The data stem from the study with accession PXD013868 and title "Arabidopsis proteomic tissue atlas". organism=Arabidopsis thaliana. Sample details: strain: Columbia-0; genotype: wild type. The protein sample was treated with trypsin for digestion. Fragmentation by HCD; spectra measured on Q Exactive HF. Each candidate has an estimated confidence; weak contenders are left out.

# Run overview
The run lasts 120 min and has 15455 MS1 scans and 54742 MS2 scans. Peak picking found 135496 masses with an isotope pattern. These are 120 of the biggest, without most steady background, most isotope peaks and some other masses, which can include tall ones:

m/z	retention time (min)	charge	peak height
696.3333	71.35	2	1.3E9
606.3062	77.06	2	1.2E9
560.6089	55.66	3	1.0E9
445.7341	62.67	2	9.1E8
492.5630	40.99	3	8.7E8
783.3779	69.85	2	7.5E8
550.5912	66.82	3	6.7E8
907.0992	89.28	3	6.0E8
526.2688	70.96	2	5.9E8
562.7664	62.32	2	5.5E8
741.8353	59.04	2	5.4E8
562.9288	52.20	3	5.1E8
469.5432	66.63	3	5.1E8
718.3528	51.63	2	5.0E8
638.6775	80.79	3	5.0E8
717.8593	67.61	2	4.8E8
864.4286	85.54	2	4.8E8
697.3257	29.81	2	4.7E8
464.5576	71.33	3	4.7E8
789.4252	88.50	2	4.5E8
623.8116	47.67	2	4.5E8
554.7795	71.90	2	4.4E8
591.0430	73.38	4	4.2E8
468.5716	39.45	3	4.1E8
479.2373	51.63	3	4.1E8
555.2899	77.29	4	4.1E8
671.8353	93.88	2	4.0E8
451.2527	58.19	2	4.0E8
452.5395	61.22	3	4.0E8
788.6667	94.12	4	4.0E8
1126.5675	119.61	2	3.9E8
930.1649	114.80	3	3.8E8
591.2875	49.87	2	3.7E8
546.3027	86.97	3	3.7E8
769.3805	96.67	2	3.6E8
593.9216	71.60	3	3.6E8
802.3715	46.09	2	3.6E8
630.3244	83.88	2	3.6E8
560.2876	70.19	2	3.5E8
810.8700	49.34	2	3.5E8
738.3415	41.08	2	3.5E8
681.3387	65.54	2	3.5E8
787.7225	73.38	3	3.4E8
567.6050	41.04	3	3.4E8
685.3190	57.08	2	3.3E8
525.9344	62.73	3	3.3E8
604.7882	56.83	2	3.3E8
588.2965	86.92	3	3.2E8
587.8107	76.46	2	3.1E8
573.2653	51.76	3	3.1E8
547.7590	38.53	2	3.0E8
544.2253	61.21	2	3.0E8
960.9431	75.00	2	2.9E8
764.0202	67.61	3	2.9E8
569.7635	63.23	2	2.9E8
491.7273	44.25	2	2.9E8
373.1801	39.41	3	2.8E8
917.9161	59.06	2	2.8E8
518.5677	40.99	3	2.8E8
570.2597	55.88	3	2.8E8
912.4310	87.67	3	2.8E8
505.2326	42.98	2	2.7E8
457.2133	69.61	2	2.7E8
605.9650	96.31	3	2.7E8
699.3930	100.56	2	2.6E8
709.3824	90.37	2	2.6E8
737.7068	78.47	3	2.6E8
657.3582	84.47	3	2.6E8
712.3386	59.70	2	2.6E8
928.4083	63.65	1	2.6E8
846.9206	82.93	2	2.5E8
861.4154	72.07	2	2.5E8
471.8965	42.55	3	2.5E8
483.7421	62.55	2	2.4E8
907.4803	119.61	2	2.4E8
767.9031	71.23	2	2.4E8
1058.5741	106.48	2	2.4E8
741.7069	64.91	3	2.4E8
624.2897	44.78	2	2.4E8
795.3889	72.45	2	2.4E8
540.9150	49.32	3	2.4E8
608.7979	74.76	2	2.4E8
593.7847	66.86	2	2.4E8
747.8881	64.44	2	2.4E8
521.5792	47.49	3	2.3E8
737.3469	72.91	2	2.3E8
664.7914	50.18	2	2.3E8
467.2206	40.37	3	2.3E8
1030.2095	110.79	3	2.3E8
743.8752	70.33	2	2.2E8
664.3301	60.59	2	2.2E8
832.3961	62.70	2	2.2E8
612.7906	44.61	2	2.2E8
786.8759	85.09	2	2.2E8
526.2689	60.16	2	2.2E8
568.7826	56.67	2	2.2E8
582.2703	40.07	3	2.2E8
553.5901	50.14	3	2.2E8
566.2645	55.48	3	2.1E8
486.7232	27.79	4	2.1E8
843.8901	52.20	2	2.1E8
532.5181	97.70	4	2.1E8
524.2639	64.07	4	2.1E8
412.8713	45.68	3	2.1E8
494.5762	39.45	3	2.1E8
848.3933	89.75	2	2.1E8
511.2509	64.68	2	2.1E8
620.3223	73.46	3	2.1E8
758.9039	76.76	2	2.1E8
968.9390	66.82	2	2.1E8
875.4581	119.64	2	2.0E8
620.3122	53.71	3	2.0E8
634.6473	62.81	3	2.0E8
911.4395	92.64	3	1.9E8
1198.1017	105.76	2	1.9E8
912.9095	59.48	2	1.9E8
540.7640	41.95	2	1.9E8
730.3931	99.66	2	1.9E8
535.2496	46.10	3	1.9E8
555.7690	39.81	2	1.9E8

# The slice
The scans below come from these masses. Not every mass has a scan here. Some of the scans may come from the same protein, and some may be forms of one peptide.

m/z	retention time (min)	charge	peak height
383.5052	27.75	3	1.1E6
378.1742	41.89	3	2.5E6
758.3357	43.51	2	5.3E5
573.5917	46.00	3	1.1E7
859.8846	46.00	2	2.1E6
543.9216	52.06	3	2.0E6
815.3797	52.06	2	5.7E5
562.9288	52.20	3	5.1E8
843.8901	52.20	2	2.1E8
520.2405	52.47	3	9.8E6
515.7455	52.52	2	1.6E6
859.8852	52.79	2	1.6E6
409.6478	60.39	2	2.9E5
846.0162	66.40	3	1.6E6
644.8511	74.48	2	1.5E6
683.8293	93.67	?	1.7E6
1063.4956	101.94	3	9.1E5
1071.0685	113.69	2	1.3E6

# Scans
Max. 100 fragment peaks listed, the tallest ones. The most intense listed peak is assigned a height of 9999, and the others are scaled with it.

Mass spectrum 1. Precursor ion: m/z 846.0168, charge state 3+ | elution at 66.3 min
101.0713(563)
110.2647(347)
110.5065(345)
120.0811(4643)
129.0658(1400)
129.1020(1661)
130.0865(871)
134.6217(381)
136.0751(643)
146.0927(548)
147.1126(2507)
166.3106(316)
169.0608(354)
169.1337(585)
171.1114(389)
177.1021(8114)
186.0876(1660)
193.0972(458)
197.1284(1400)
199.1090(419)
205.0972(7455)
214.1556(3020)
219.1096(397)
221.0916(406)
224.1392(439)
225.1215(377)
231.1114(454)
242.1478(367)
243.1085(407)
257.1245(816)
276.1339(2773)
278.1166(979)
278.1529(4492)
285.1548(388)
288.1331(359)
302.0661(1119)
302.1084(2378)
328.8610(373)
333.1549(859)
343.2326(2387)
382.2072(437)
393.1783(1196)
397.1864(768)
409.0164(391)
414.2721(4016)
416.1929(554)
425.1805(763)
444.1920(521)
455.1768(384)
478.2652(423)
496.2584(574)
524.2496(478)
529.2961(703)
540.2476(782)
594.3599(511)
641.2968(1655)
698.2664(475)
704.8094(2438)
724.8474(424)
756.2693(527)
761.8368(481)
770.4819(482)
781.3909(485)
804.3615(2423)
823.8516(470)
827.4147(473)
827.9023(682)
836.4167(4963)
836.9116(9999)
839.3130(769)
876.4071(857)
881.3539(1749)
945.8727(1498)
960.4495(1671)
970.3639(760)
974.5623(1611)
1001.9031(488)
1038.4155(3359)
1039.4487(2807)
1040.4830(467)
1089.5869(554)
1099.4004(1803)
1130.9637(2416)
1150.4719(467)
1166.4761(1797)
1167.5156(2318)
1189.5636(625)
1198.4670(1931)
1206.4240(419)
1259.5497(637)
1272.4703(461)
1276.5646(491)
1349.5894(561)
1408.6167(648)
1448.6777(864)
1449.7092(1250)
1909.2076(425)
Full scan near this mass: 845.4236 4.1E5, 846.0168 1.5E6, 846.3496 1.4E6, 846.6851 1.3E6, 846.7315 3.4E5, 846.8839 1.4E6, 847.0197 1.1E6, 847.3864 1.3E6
Best match: GFAGQGQEDC[+57.0215]HC[+57.0215]TQGVYTFDMK (confidence 0.99)
Source protein: Chloroplastic lipocalin (CHL, Q9STS7)
Fragment assignments:
ion	m/z
y1+	147.1126
y2+	278.1529
y3+	393.1783
y4+	540.2476
y5+	641.2968
y6+	804.3615
y8+	960.4495
y10+	1189.5636
y11+	1349.5894
y14++	881.3539
y15++	945.8727
y17++	1038.4155
y19++	1130.9637
y20++	1166.4761
b2+	205.0972
b3+	276.1339
b4+	333.1549
y1-H2O+	129.1020
y1-NH3+	130.0865
b5-NH3+	444.1920
a2+	177.1021
internal AG	129.0658
internal GQ	186.0876
internal GQG	243.1085
internal AGQ	257.1245
internal QGV	285.1548
Q immonium	101.0713
F immonium	120.0811
Y immonium	136.0751
Another precursor seems to contribute: QIDDEDGFKLDAPVK (2+), giving b2+ 242.1478, y3+ 343.2326, y4+ 414.2721, y5+ 529.2961, y7+ 770.4819, y9+ 974.5623, y10+ 1089.5869, b11+ 1276.5646

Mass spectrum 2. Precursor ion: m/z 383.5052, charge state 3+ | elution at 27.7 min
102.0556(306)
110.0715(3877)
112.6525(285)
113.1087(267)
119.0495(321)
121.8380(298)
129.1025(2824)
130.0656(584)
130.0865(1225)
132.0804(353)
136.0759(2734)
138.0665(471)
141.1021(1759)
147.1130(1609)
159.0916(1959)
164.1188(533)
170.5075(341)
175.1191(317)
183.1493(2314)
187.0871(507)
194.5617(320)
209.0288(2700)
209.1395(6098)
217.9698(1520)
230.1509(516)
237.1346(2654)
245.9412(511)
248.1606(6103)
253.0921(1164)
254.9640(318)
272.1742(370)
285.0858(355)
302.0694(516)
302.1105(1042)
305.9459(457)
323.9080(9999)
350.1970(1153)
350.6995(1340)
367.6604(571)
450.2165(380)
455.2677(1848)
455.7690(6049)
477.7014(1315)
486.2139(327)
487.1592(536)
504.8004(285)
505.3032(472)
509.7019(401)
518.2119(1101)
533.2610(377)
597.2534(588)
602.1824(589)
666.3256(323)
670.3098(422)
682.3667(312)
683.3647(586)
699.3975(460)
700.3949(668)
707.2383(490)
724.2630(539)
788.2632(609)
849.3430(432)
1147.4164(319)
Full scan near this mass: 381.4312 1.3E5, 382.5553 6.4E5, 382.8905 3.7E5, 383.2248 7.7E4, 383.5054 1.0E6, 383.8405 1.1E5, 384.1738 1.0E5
Best match: LWDHM[+15.9949]SDTK (confidence 0.99)
Source protein: DEAD-box ATP-dependent RNA helicase 10 (RH10, Q8GY84)
Fragment assignments:
ion	m/z
y1+	147.1130
y2+	248.1606
y4+	450.2165
y5+	597.2534
y6++	367.6604
y7+	849.3430
y8++	518.2119
y1-H2O+	129.1025
y1-NH3+	130.0865
y2-H2O+	230.1509
y8-CH4SO++	486.2139
y8-NH3++	509.7019
a2+	272.1742
internal DHM[+15.9949]S	487.1592
H immonium	110.0715
W immonium	159.0916

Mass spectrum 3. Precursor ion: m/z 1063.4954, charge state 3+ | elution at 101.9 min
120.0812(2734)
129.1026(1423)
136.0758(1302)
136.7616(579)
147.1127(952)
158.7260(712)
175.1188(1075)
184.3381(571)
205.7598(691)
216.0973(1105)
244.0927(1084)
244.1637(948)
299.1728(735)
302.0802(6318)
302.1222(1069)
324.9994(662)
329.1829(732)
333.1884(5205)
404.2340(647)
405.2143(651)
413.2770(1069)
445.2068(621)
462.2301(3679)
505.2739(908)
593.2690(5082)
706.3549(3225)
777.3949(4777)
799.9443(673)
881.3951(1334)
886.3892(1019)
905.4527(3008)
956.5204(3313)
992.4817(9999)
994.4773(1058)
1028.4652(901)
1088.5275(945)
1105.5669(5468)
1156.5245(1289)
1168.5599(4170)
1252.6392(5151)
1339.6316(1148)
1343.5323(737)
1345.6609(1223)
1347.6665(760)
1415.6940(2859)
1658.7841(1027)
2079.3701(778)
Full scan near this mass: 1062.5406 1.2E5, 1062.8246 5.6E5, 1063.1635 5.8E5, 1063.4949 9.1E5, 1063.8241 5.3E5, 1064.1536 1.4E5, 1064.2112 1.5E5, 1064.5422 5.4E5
Best match: KQFTSSSDFQADSVNEYFISQAIMEGTR picked at isotope +2 (confidence 0.99)
Source protein: E3 ubiquitin-protein ligase UPL6 (UPL6, Q8RWB8)
Fragment assignments:
ion	m/z
y1+	175.1188
y3+	333.1884
y4+	462.2301
y5+	593.2690
y6+	706.3549
y7+	777.3949
y8+	905.4527
y9+	992.4817
y10+	1105.5669
y11+	1252.6392
y12+	1415.6940
y14+	1658.7841
b3+	404.2340
b4+	505.2739
b8+	881.3951
b9+	1028.4652
b10+	1156.5245
b16++	886.3892
y4-NH3+	445.2068
y10-NH3+	1088.5275
b2-H2O++	120.0812
internal SQ	216.0973
internal NE	244.0927
internal ISQ	329.1829
Y immonium	136.0758

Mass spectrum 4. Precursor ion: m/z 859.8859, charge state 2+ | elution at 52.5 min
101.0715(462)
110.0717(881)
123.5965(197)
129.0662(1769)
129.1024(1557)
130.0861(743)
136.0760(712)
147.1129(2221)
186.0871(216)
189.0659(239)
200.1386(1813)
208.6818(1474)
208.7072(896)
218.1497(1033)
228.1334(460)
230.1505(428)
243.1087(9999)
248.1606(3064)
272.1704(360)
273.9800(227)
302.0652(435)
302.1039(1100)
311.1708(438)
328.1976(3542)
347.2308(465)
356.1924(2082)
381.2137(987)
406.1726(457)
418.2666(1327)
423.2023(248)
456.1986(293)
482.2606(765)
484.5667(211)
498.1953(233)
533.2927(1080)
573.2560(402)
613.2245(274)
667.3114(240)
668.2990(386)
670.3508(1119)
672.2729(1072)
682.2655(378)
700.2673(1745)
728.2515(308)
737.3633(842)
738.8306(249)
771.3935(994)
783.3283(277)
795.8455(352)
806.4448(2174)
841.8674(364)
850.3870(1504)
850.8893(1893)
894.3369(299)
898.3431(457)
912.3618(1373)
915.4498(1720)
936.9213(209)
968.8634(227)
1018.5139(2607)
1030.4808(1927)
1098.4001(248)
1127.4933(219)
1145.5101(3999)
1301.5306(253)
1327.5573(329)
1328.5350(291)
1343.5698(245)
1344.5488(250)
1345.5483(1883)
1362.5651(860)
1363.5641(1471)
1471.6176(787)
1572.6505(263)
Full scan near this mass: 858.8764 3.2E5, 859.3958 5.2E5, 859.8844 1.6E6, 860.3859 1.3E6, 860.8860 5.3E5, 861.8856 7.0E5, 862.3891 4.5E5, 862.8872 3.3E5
Best match: GANLW[+31.9898]DDGSTHDAVTK (confidence 0.90)
Source protein: PYK10-binding protein 1 (PBP1, O04314)
Fragment assignments:
ion	m/z
y1+	147.1129
y2+	248.1606
y3+	347.2308
y4+	418.2666
y5+	533.2927
y6+	670.3508
y7+	771.3935
y9+	915.4498
y10+	1030.4808
y11+	1145.5101
y11++	573.2560
y12+	1363.5641
y13++	738.8306
y14++	795.8455
b2+	129.0662
b3+	243.1087
b4+	356.1924
b14+	1471.6176
b15+	1572.6505
y1-H2O+	129.1024
y1-NH3+	130.0861
y2-H2O+	230.1505
y11-H2O+	1127.4933
y12-H2O+	1345.5483
b6-NH3+	672.2729
a2+	101.0715
a4+	328.1976
prec-H2O++	850.8893
internal AN	186.0871
internal NL-CO	200.1386
internal NL	228.1334
H immonium	110.0717

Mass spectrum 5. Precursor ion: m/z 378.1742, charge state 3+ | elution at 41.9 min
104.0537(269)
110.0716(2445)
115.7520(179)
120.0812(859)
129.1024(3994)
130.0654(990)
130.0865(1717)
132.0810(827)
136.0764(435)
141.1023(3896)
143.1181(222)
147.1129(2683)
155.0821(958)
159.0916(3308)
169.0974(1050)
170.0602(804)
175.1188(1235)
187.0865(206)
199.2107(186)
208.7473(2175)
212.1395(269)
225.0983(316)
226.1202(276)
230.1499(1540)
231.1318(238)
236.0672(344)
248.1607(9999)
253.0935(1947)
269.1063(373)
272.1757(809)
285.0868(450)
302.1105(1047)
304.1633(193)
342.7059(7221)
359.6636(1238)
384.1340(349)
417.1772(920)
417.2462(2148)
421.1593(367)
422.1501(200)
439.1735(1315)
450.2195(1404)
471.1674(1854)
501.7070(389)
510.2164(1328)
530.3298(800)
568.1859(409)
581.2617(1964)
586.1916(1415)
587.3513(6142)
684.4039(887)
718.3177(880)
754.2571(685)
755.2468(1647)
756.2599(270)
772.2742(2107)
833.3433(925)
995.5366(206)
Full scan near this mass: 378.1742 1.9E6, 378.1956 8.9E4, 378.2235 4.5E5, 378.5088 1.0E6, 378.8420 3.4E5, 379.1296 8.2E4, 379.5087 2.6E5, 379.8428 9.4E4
Compared with scan 2, this peptide measures about 15.99 Da lighter. The peaks in common include scan 2's y1+, y2+ and y4+. Moved by the same mass, divided by the ion's charge: scan 2's y5+ to 581.2617, y6++ to 359.6636, y7+ to 833.3433, y8++ to 510.2164.
Best match: LWDHMSDTK (confidence 0.99)
Source protein: DEAD-box ATP-dependent RNA helicase 10 (RH10, Q8GY84)
Fragment assignments:
ion	m/z
y1+	147.1129
y2+	248.1607
y4+	450.2195
y5+	581.2617
y6+	718.3177
y6++	359.6636
y7+	833.3433
y7++	417.1772
y8++	510.2164
y1-H2O+	129.1024
y1-NH3+	130.0865
y2-H2O+	230.1499
y2-NH3+	231.1318
y8-NH3++	501.7070
a2+	272.1757
internal DHM	384.1340
internal WDH	439.1735
internal DHMS	471.1674
M immonium	104.0537
H immonium	110.0716
W immonium	159.0916

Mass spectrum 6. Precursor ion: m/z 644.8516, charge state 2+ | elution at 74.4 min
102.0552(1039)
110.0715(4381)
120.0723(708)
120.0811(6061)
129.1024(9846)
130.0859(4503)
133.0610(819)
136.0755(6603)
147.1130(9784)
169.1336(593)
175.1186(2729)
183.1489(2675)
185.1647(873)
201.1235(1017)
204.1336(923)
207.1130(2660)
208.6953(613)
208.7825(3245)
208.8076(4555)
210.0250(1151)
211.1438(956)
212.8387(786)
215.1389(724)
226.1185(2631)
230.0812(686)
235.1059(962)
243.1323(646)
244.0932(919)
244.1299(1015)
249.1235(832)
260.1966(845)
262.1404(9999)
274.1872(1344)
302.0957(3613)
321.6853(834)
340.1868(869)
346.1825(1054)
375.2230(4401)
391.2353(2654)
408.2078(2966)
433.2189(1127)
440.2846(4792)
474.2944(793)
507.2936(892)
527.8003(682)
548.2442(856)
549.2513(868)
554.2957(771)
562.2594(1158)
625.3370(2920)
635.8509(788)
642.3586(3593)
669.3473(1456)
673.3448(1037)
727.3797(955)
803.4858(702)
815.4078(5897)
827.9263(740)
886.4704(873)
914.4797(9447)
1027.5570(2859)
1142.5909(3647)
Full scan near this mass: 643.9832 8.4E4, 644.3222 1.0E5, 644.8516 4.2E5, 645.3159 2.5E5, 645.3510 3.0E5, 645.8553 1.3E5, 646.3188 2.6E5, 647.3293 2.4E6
Best match: no confident match

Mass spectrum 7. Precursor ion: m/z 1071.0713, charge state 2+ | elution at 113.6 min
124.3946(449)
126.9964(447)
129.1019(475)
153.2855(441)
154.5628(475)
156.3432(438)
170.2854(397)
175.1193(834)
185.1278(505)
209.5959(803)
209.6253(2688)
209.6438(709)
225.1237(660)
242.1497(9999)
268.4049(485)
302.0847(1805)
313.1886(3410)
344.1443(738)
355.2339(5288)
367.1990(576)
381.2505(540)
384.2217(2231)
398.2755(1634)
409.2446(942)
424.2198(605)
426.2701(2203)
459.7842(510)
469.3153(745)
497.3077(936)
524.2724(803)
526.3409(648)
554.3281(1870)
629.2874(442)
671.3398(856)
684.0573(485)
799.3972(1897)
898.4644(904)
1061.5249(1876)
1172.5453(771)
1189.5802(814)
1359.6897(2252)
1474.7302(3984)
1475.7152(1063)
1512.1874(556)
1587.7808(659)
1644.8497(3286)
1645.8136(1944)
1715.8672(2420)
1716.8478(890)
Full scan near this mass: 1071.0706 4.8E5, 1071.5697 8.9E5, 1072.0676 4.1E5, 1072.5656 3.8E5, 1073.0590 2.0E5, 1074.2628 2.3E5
Best match: IQLAAGIDGIQYVQFDYVK (confidence 0.99)
Source protein: PYK10-binding protein 1 (PBP1, O04314)
Fragment assignments:
ion	m/z
y3+	409.2446
y4+	524.2724
y5+	671.3398
y6+	799.3972
y7+	898.4644
y8+	1061.5249
y9+	1189.5802
y11+	1359.6897
y12+	1474.7302
y15+	1715.8672
b2+	242.1497
b3+	355.2339
b4+	426.2701
b5+	497.3077
b6+	554.3281
y1-H2O+	129.1019
b2-NH3+	225.1237
a4+	398.2755
a5+	469.3153
internal LA	185.1278
internal QLA	313.1886
internal QLAA	384.2217

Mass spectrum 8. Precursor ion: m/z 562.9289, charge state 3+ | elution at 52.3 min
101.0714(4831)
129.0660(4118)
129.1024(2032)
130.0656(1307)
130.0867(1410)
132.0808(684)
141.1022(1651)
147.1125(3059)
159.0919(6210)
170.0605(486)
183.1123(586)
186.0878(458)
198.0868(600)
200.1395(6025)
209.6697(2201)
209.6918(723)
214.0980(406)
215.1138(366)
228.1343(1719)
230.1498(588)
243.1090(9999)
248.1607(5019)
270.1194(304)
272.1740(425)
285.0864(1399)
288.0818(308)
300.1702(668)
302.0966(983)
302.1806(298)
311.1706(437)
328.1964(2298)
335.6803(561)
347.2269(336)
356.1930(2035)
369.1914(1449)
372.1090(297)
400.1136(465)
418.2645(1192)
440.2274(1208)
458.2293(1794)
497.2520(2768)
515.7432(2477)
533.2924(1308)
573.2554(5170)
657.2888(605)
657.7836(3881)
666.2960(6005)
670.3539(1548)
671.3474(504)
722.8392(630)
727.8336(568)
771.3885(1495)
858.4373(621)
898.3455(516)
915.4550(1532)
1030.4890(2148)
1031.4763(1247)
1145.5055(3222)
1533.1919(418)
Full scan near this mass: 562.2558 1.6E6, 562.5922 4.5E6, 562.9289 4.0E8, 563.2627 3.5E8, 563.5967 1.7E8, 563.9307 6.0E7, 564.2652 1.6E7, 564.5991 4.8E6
Against scan 4, this peptide measures about 31.99 Da lighter. The peaks in common include that scan's y3+, y4+, y5+, y6+, y9+, y10+, y11+ and y11++. Shifted by that mass, divided by the ion's charge: that scan's y13++ to 722.8392.
Best match: GANLWDDGSTHDAVTK (confidence 0.99)
Source protein: PYK10-binding protein 1 (PBP1, O04314)
Fragment assignments:
ion	m/z
y1+	147.1125
y2+	248.1607
y3+	347.2269
y4+	418.2645
y5+	533.2924
y6+	670.3539
y6++	335.6803
y8+	858.4373
y9+	915.4550
y9++	458.2293
y10+	1030.4890
y10++	515.7432
y11+	1145.5055
y11++	573.2554
y12++	666.2960
y13++	722.8392
b2+	129.0660
b3+	243.1090
b4+	356.1930
y1-H2O+	129.1024
y1-NH3+	130.0867
y2-H2O+	230.1498
y12-NH3++	657.7836
a2+	101.0714
a3+	215.1138
a4+	328.1964
internal AN	186.0878
internal NL-CO	200.1395
internal NL	228.1343
internal LW-CO	272.1740
internal DDG	288.0818
internal LW	300.1702
W immonium	159.0919

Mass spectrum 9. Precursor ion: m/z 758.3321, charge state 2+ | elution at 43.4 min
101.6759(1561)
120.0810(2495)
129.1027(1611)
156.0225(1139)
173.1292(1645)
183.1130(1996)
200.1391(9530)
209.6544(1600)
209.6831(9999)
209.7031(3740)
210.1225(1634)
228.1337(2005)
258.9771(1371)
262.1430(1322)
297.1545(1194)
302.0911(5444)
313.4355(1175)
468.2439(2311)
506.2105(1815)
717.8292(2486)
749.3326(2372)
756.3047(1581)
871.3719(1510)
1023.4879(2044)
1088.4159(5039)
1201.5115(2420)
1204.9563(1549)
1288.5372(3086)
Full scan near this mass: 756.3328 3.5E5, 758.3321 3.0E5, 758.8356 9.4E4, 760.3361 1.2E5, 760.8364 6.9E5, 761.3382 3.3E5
Best match: QVSLGM[+15.9949]QSYDEDK (confidence 0.99)
Source protein: E3 ubiquitin-protein ligase UPL6 (UPL6, Q8RWB8)
Fragment assignments:
ion	m/z
y2+	262.1430
y4+	506.2105
y6+	756.3047
y9+	1088.4159
y10+	1201.5115
y11+	1288.5372
b2+	228.1337
y1-H2O+	129.1027
b2-H2O+	210.1225
b3-H2O+	297.1545
b5-NH3+	468.2439
a2+	200.1391
prec-H2O++	749.3326

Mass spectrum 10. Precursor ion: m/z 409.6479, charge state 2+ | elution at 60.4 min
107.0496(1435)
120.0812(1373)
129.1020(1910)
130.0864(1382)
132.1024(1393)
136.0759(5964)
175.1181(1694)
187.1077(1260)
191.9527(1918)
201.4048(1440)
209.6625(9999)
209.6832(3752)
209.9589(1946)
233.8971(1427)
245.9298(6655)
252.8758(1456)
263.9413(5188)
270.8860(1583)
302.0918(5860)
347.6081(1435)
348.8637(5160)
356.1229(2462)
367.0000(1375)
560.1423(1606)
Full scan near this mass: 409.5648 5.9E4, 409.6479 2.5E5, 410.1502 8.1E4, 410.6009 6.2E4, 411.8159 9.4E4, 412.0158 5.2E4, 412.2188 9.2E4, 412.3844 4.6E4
Best match: unassigned

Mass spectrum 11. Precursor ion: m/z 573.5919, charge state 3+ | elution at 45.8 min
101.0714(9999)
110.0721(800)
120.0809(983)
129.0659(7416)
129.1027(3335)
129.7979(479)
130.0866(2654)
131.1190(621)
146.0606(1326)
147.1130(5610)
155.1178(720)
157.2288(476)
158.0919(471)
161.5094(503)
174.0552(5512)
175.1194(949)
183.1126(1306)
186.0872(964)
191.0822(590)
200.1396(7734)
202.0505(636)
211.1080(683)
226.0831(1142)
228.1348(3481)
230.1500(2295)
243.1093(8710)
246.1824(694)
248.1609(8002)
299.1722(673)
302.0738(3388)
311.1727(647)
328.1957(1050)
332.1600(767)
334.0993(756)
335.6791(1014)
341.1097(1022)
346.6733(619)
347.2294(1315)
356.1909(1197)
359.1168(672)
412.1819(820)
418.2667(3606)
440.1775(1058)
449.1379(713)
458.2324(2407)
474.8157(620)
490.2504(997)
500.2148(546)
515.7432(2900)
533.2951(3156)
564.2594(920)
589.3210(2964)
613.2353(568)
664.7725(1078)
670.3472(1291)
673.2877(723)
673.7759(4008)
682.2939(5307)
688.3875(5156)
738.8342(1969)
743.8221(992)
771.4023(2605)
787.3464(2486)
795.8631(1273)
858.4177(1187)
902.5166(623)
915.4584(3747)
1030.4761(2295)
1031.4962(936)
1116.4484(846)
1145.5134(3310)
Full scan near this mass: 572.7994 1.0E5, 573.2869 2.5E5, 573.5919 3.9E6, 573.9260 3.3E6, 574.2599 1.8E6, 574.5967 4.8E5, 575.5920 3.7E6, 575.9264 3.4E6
The same neutral mass as scan 4, in a different charge state, but 7 min earlier. Shared peaks include that scan's y5+, y6+, y7+, y9+, y10+, y11+, y13++ and y14++.
Best match: GANLW[+31.9898]DDGSTHDAVTK (confidence 0.90)
Source protein: PYK10-binding protein 1 (PBP1, O04314)
Fragment assignments:
ion	m/z
y1+	147.1130
y2+	248.1609
y3+	347.2294
y4+	418.2667
y5+	533.2951
y6+	670.3472
y6++	335.6791
y7+	771.4023
y9+	915.4584
y9++	458.2324
y10+	1030.4761
y10++	515.7432
y11+	1145.5134
y12++	682.2939
y13++	738.8342
y14++	795.8631
b2+	129.0659
b3+	243.1093
b4+	356.1909
y1-H2O+	129.1027
y1-NH3+	130.0866
y2-H2O+	230.1500
y11-H2O++	564.2594
y12-H2O++	673.2877
y12-NH3++	673.7759
y14-NH3++	787.3464
b3-NH3+	226.0831
a2+	101.0714
a4+	328.1957
internal AN-CO	158.0919
internal AN	186.0872
internal NL-CO	200.1396
internal NL	228.1348
internal ANL	299.1722
internal LW[+31.9898]	332.1600
H immonium	110.0721

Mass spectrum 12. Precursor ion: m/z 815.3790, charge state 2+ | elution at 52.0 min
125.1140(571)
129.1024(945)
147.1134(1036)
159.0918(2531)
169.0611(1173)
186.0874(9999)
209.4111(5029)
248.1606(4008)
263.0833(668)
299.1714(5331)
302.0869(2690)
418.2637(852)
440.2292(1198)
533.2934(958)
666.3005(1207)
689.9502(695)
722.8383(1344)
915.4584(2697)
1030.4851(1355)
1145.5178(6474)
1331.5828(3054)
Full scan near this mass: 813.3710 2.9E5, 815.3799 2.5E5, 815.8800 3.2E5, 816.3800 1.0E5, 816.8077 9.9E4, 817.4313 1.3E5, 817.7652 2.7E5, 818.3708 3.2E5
Against scan 8, this peptide measures about 57.02 Da lighter. Recurring here: that scan's y2+, y4+, y5+, y9+, y10+, y11+, y12++ and y13++. Shifted by that mass: that scan's b3+ to 186.0874 (b2+ here), b4+ to 299.1714 (b3+ here).
Best match: ANLWDDGSTHDAVTK (confidence 0.99)
Source protein: PYK10-binding protein 1 (PBP1, O04314)
Fragment assignments:
ion	m/z
y1+	147.1134
y2+	248.1606
y4+	418.2637
y5+	533.2934
y9+	915.4584
y10+	1030.4851
y11+	1145.5178
y12+	1331.5828
y12++	666.3005
y13++	722.8383
b2+	186.0874
b3+	299.1714
y1-H2O+	129.1024
b2-NH3+	169.0611
W immonium	159.0918

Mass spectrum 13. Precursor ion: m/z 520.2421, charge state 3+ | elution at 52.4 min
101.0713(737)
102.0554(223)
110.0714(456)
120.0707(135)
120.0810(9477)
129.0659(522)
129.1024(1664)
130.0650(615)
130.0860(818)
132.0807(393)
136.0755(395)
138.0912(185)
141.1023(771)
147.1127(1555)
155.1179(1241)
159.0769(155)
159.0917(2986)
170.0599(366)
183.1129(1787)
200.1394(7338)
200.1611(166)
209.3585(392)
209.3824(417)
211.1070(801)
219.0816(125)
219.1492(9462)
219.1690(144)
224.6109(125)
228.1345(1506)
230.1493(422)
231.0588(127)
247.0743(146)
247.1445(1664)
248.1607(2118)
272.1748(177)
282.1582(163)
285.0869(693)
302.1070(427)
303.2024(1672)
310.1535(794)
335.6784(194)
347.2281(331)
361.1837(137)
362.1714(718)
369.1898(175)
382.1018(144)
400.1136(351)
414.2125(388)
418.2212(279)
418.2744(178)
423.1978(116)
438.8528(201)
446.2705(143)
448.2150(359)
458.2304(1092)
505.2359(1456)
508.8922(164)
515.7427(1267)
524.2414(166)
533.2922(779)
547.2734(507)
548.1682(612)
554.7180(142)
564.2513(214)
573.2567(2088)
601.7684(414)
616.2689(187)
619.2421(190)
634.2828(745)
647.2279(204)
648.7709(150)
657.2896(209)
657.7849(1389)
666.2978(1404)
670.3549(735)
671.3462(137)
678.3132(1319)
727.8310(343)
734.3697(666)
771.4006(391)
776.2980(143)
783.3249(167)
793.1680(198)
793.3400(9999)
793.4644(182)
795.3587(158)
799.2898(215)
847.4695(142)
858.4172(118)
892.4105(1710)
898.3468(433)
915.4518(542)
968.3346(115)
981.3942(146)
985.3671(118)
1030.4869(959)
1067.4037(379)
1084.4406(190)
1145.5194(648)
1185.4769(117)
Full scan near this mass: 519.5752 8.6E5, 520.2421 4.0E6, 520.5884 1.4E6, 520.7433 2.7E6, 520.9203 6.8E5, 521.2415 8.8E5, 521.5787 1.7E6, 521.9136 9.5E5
Compared with scan 12, the neutral mass is about 71.04 Da lighter. The peaks in common include that scan's y1+, y2+, y5+, y9+, y10+, y11+ and y12++. Moved by the same mass: scan 12's b3+ to 228.1345 (b2+ here), y4+ to 347.2281 (y3+ here).
Best match: NLWDDGSTHDAVTK (confidence 0.99)
Source protein: PYK10-binding protein 1 (PBP1, O04314)
Fragment assignments:
ion	m/z
y1+	147.1127
y2+	248.1607
y3+	347.2281
y5+	533.2922
y6+	670.3549
y6++	335.6784
y7+	771.4006
y9+	915.4518
y9++	458.2304
y10+	1030.4869
y10++	515.7427
y11+	1145.5194
y11++	573.2567
y12++	666.2978
b2+	228.1345
b3+	414.2125
y1-H2O+	129.1024
y1-NH3+	130.0860
y2-H2O+	230.1493
y11-H2O++	564.2513
y12-H2O++	657.2896
y12-NH3++	657.7849
b2-NH3+	211.1070
a2+	200.1394
internal HDAV	423.1978
H immonium	110.0714
W immonium	159.0917

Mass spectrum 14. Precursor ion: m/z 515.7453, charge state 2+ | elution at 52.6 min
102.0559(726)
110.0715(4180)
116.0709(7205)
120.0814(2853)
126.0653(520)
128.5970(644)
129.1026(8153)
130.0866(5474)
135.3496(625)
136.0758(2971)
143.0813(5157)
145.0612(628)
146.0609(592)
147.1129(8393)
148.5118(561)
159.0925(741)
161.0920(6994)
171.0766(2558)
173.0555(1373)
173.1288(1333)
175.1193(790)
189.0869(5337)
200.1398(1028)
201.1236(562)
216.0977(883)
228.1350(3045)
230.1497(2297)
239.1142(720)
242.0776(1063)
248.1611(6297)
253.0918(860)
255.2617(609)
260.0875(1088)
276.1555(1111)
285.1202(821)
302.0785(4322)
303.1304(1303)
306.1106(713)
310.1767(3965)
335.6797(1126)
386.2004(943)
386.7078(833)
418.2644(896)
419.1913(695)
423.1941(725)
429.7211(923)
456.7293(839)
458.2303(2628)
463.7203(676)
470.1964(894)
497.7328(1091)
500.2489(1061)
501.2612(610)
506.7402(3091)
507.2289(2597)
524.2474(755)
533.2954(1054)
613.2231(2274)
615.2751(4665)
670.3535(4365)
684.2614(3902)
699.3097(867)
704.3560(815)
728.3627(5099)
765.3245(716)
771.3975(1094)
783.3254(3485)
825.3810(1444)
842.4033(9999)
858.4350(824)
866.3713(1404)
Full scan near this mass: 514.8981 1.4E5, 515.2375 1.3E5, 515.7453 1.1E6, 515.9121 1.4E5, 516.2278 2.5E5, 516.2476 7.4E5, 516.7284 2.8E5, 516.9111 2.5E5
Compared with scan 13, the neutral mass is about 528.23 Da lighter. The peaks in common include that scan's y1+, y2+, y5+, y6+, y6++, y7+ and y9++.
Best match: DGSTHDAVTK (confidence 0.99)
Source protein: PYK10-binding protein 1 (PBP1, O04314)
Fragment assignments:
ion	m/z
y1+	147.1129
y2+	248.1611
y4+	418.2644
y5+	533.2954
y6+	670.3535
y6++	335.6797
y7+	771.3975
y7++	386.2004
y8+	858.4350
y8++	429.7211
y9++	458.2303
b2+	173.0555
b3+	260.0875
b6+	613.2231
b7+	684.2614
b8+	783.3254
y1-H2O+	129.1026
y1-NH3+	130.0866
y2-H2O+	230.1497
b3-H2O+	242.0776
b8-H2O+	765.3245
b9-H2O+	866.3713
a2+	145.0612
prec-H2O++	506.7402
prec-NH3++	507.2289
H immonium	110.0715

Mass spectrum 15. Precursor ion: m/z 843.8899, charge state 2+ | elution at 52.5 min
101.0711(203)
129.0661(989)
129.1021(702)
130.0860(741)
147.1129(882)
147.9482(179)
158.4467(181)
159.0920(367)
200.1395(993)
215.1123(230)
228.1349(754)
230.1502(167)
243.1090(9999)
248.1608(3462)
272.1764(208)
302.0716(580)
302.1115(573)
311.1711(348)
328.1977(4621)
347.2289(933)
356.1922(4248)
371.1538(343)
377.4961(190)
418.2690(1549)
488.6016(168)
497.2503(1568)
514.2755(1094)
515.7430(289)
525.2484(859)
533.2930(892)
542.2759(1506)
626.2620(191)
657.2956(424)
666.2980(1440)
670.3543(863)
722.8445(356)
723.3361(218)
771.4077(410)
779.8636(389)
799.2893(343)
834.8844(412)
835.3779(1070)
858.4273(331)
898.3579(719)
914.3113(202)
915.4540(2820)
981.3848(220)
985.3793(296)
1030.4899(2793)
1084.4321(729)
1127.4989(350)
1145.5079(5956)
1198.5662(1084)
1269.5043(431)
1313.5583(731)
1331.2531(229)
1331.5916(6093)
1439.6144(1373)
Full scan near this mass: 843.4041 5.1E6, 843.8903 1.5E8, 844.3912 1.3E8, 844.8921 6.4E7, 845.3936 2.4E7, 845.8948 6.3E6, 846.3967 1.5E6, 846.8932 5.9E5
Same neutral mass as scan 8, in a different charge state and at about the same time. The peaks in common include scan 8's y6+, y8+, y9+, y10+, y10++, y11+, y12++ and y13++.
Best match: GANLWDDGSTHDAVTK (confidence 0.99)
Source protein: PYK10-binding protein 1 (PBP1, O04314)
Fragment assignments:
ion	m/z
y1+	147.1129
y2+	248.1608
y3+	347.2289
y4+	418.2690
y5+	533.2930
y6+	670.3543
y7+	771.4077
y8+	858.4273
y9+	915.4540
y10+	1030.4899
y10++	515.7430
y11+	1145.5079
y12+	1331.5916
y12++	666.2980
y13++	722.8445
y14++	779.8636
b2+	129.0661
b3+	243.1090
b4+	356.1922
b5+	542.2759
b6+	657.2956
b12+	1269.5043
b14+	1439.6144
y1-H2O+	129.1021
y1-NH3+	130.0860
y2-H2O+	230.1502
y11-H2O+	1127.4989
y12-H2O+	1313.5583
b5-NH3+	525.2484
b9-H2O+	898.3579
b12-H2O++	626.2620
a2+	101.0711
a3+	215.1123
a4+	328.1977
a5+	514.2755
prec-H2O++	834.8844
prec-NH3++	835.3779
internal NL-CO	200.1395
internal NL	228.1349
internal WD	302.1115
W immonium	159.0920

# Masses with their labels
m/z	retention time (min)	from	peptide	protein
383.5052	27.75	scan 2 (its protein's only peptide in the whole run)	LWDHM[+15.9949]SDTK	RH10 (rests on one peptide)
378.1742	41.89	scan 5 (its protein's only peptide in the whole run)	LWDHMSDTK	RH10 (rests on one peptide)
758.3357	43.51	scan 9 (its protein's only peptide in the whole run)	QVSLGM[+15.9949]QSYDEDK	UPL6 (rests on one peptide)
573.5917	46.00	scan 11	GANLW[+31.9898]DDGSTHDAVTK	PBP1
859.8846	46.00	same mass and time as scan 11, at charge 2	GANLW[+31.9898]DDGSTHDAVTK	PBP1
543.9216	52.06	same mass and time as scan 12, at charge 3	ANLWDDGSTHDAVTK	PBP1
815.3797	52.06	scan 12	ANLWDDGSTHDAVTK	PBP1
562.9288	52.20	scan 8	GANLWDDGSTHDAVTK	PBP1
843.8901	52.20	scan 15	GANLWDDGSTHDAVTK	PBP1
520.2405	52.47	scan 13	NLWDDGSTHDAVTK	PBP1
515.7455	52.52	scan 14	DGSTHDAVTK	PBP1
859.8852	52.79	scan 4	GANLW[+31.9898]DDGSTHDAVTK	PBP1
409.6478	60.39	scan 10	unknown	-
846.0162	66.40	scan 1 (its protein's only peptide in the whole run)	GFAGQGQEDC[+57.0215]HC[+57.0215]TQGVYTFDMK	CHL (rests on one peptide)
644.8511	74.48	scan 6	unknown	-
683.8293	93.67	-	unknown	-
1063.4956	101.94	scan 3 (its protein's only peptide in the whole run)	KQFTSSSDFQADSVNEYFISQAIMEGTR picked at isotope +2	UPL6 (rests on one peptide)
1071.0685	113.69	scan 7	IQLAAGIDGIQYVQFDYVK	PBP1

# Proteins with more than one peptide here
- Scans 3 and 9: 2 peptides of E3 ubiquitin-protein ligase UPL6 (UPL6, Q8RWB8). These scans cover residues 420-432 and 599-626 of its 1029 residues.
- Scans 4, 7, 8, 11, 12, 13, 14 and 15: 5 peptides of PYK10-binding protein 1 (PBP1, O04314). These scans cover residues 12-46 of its 298 residues.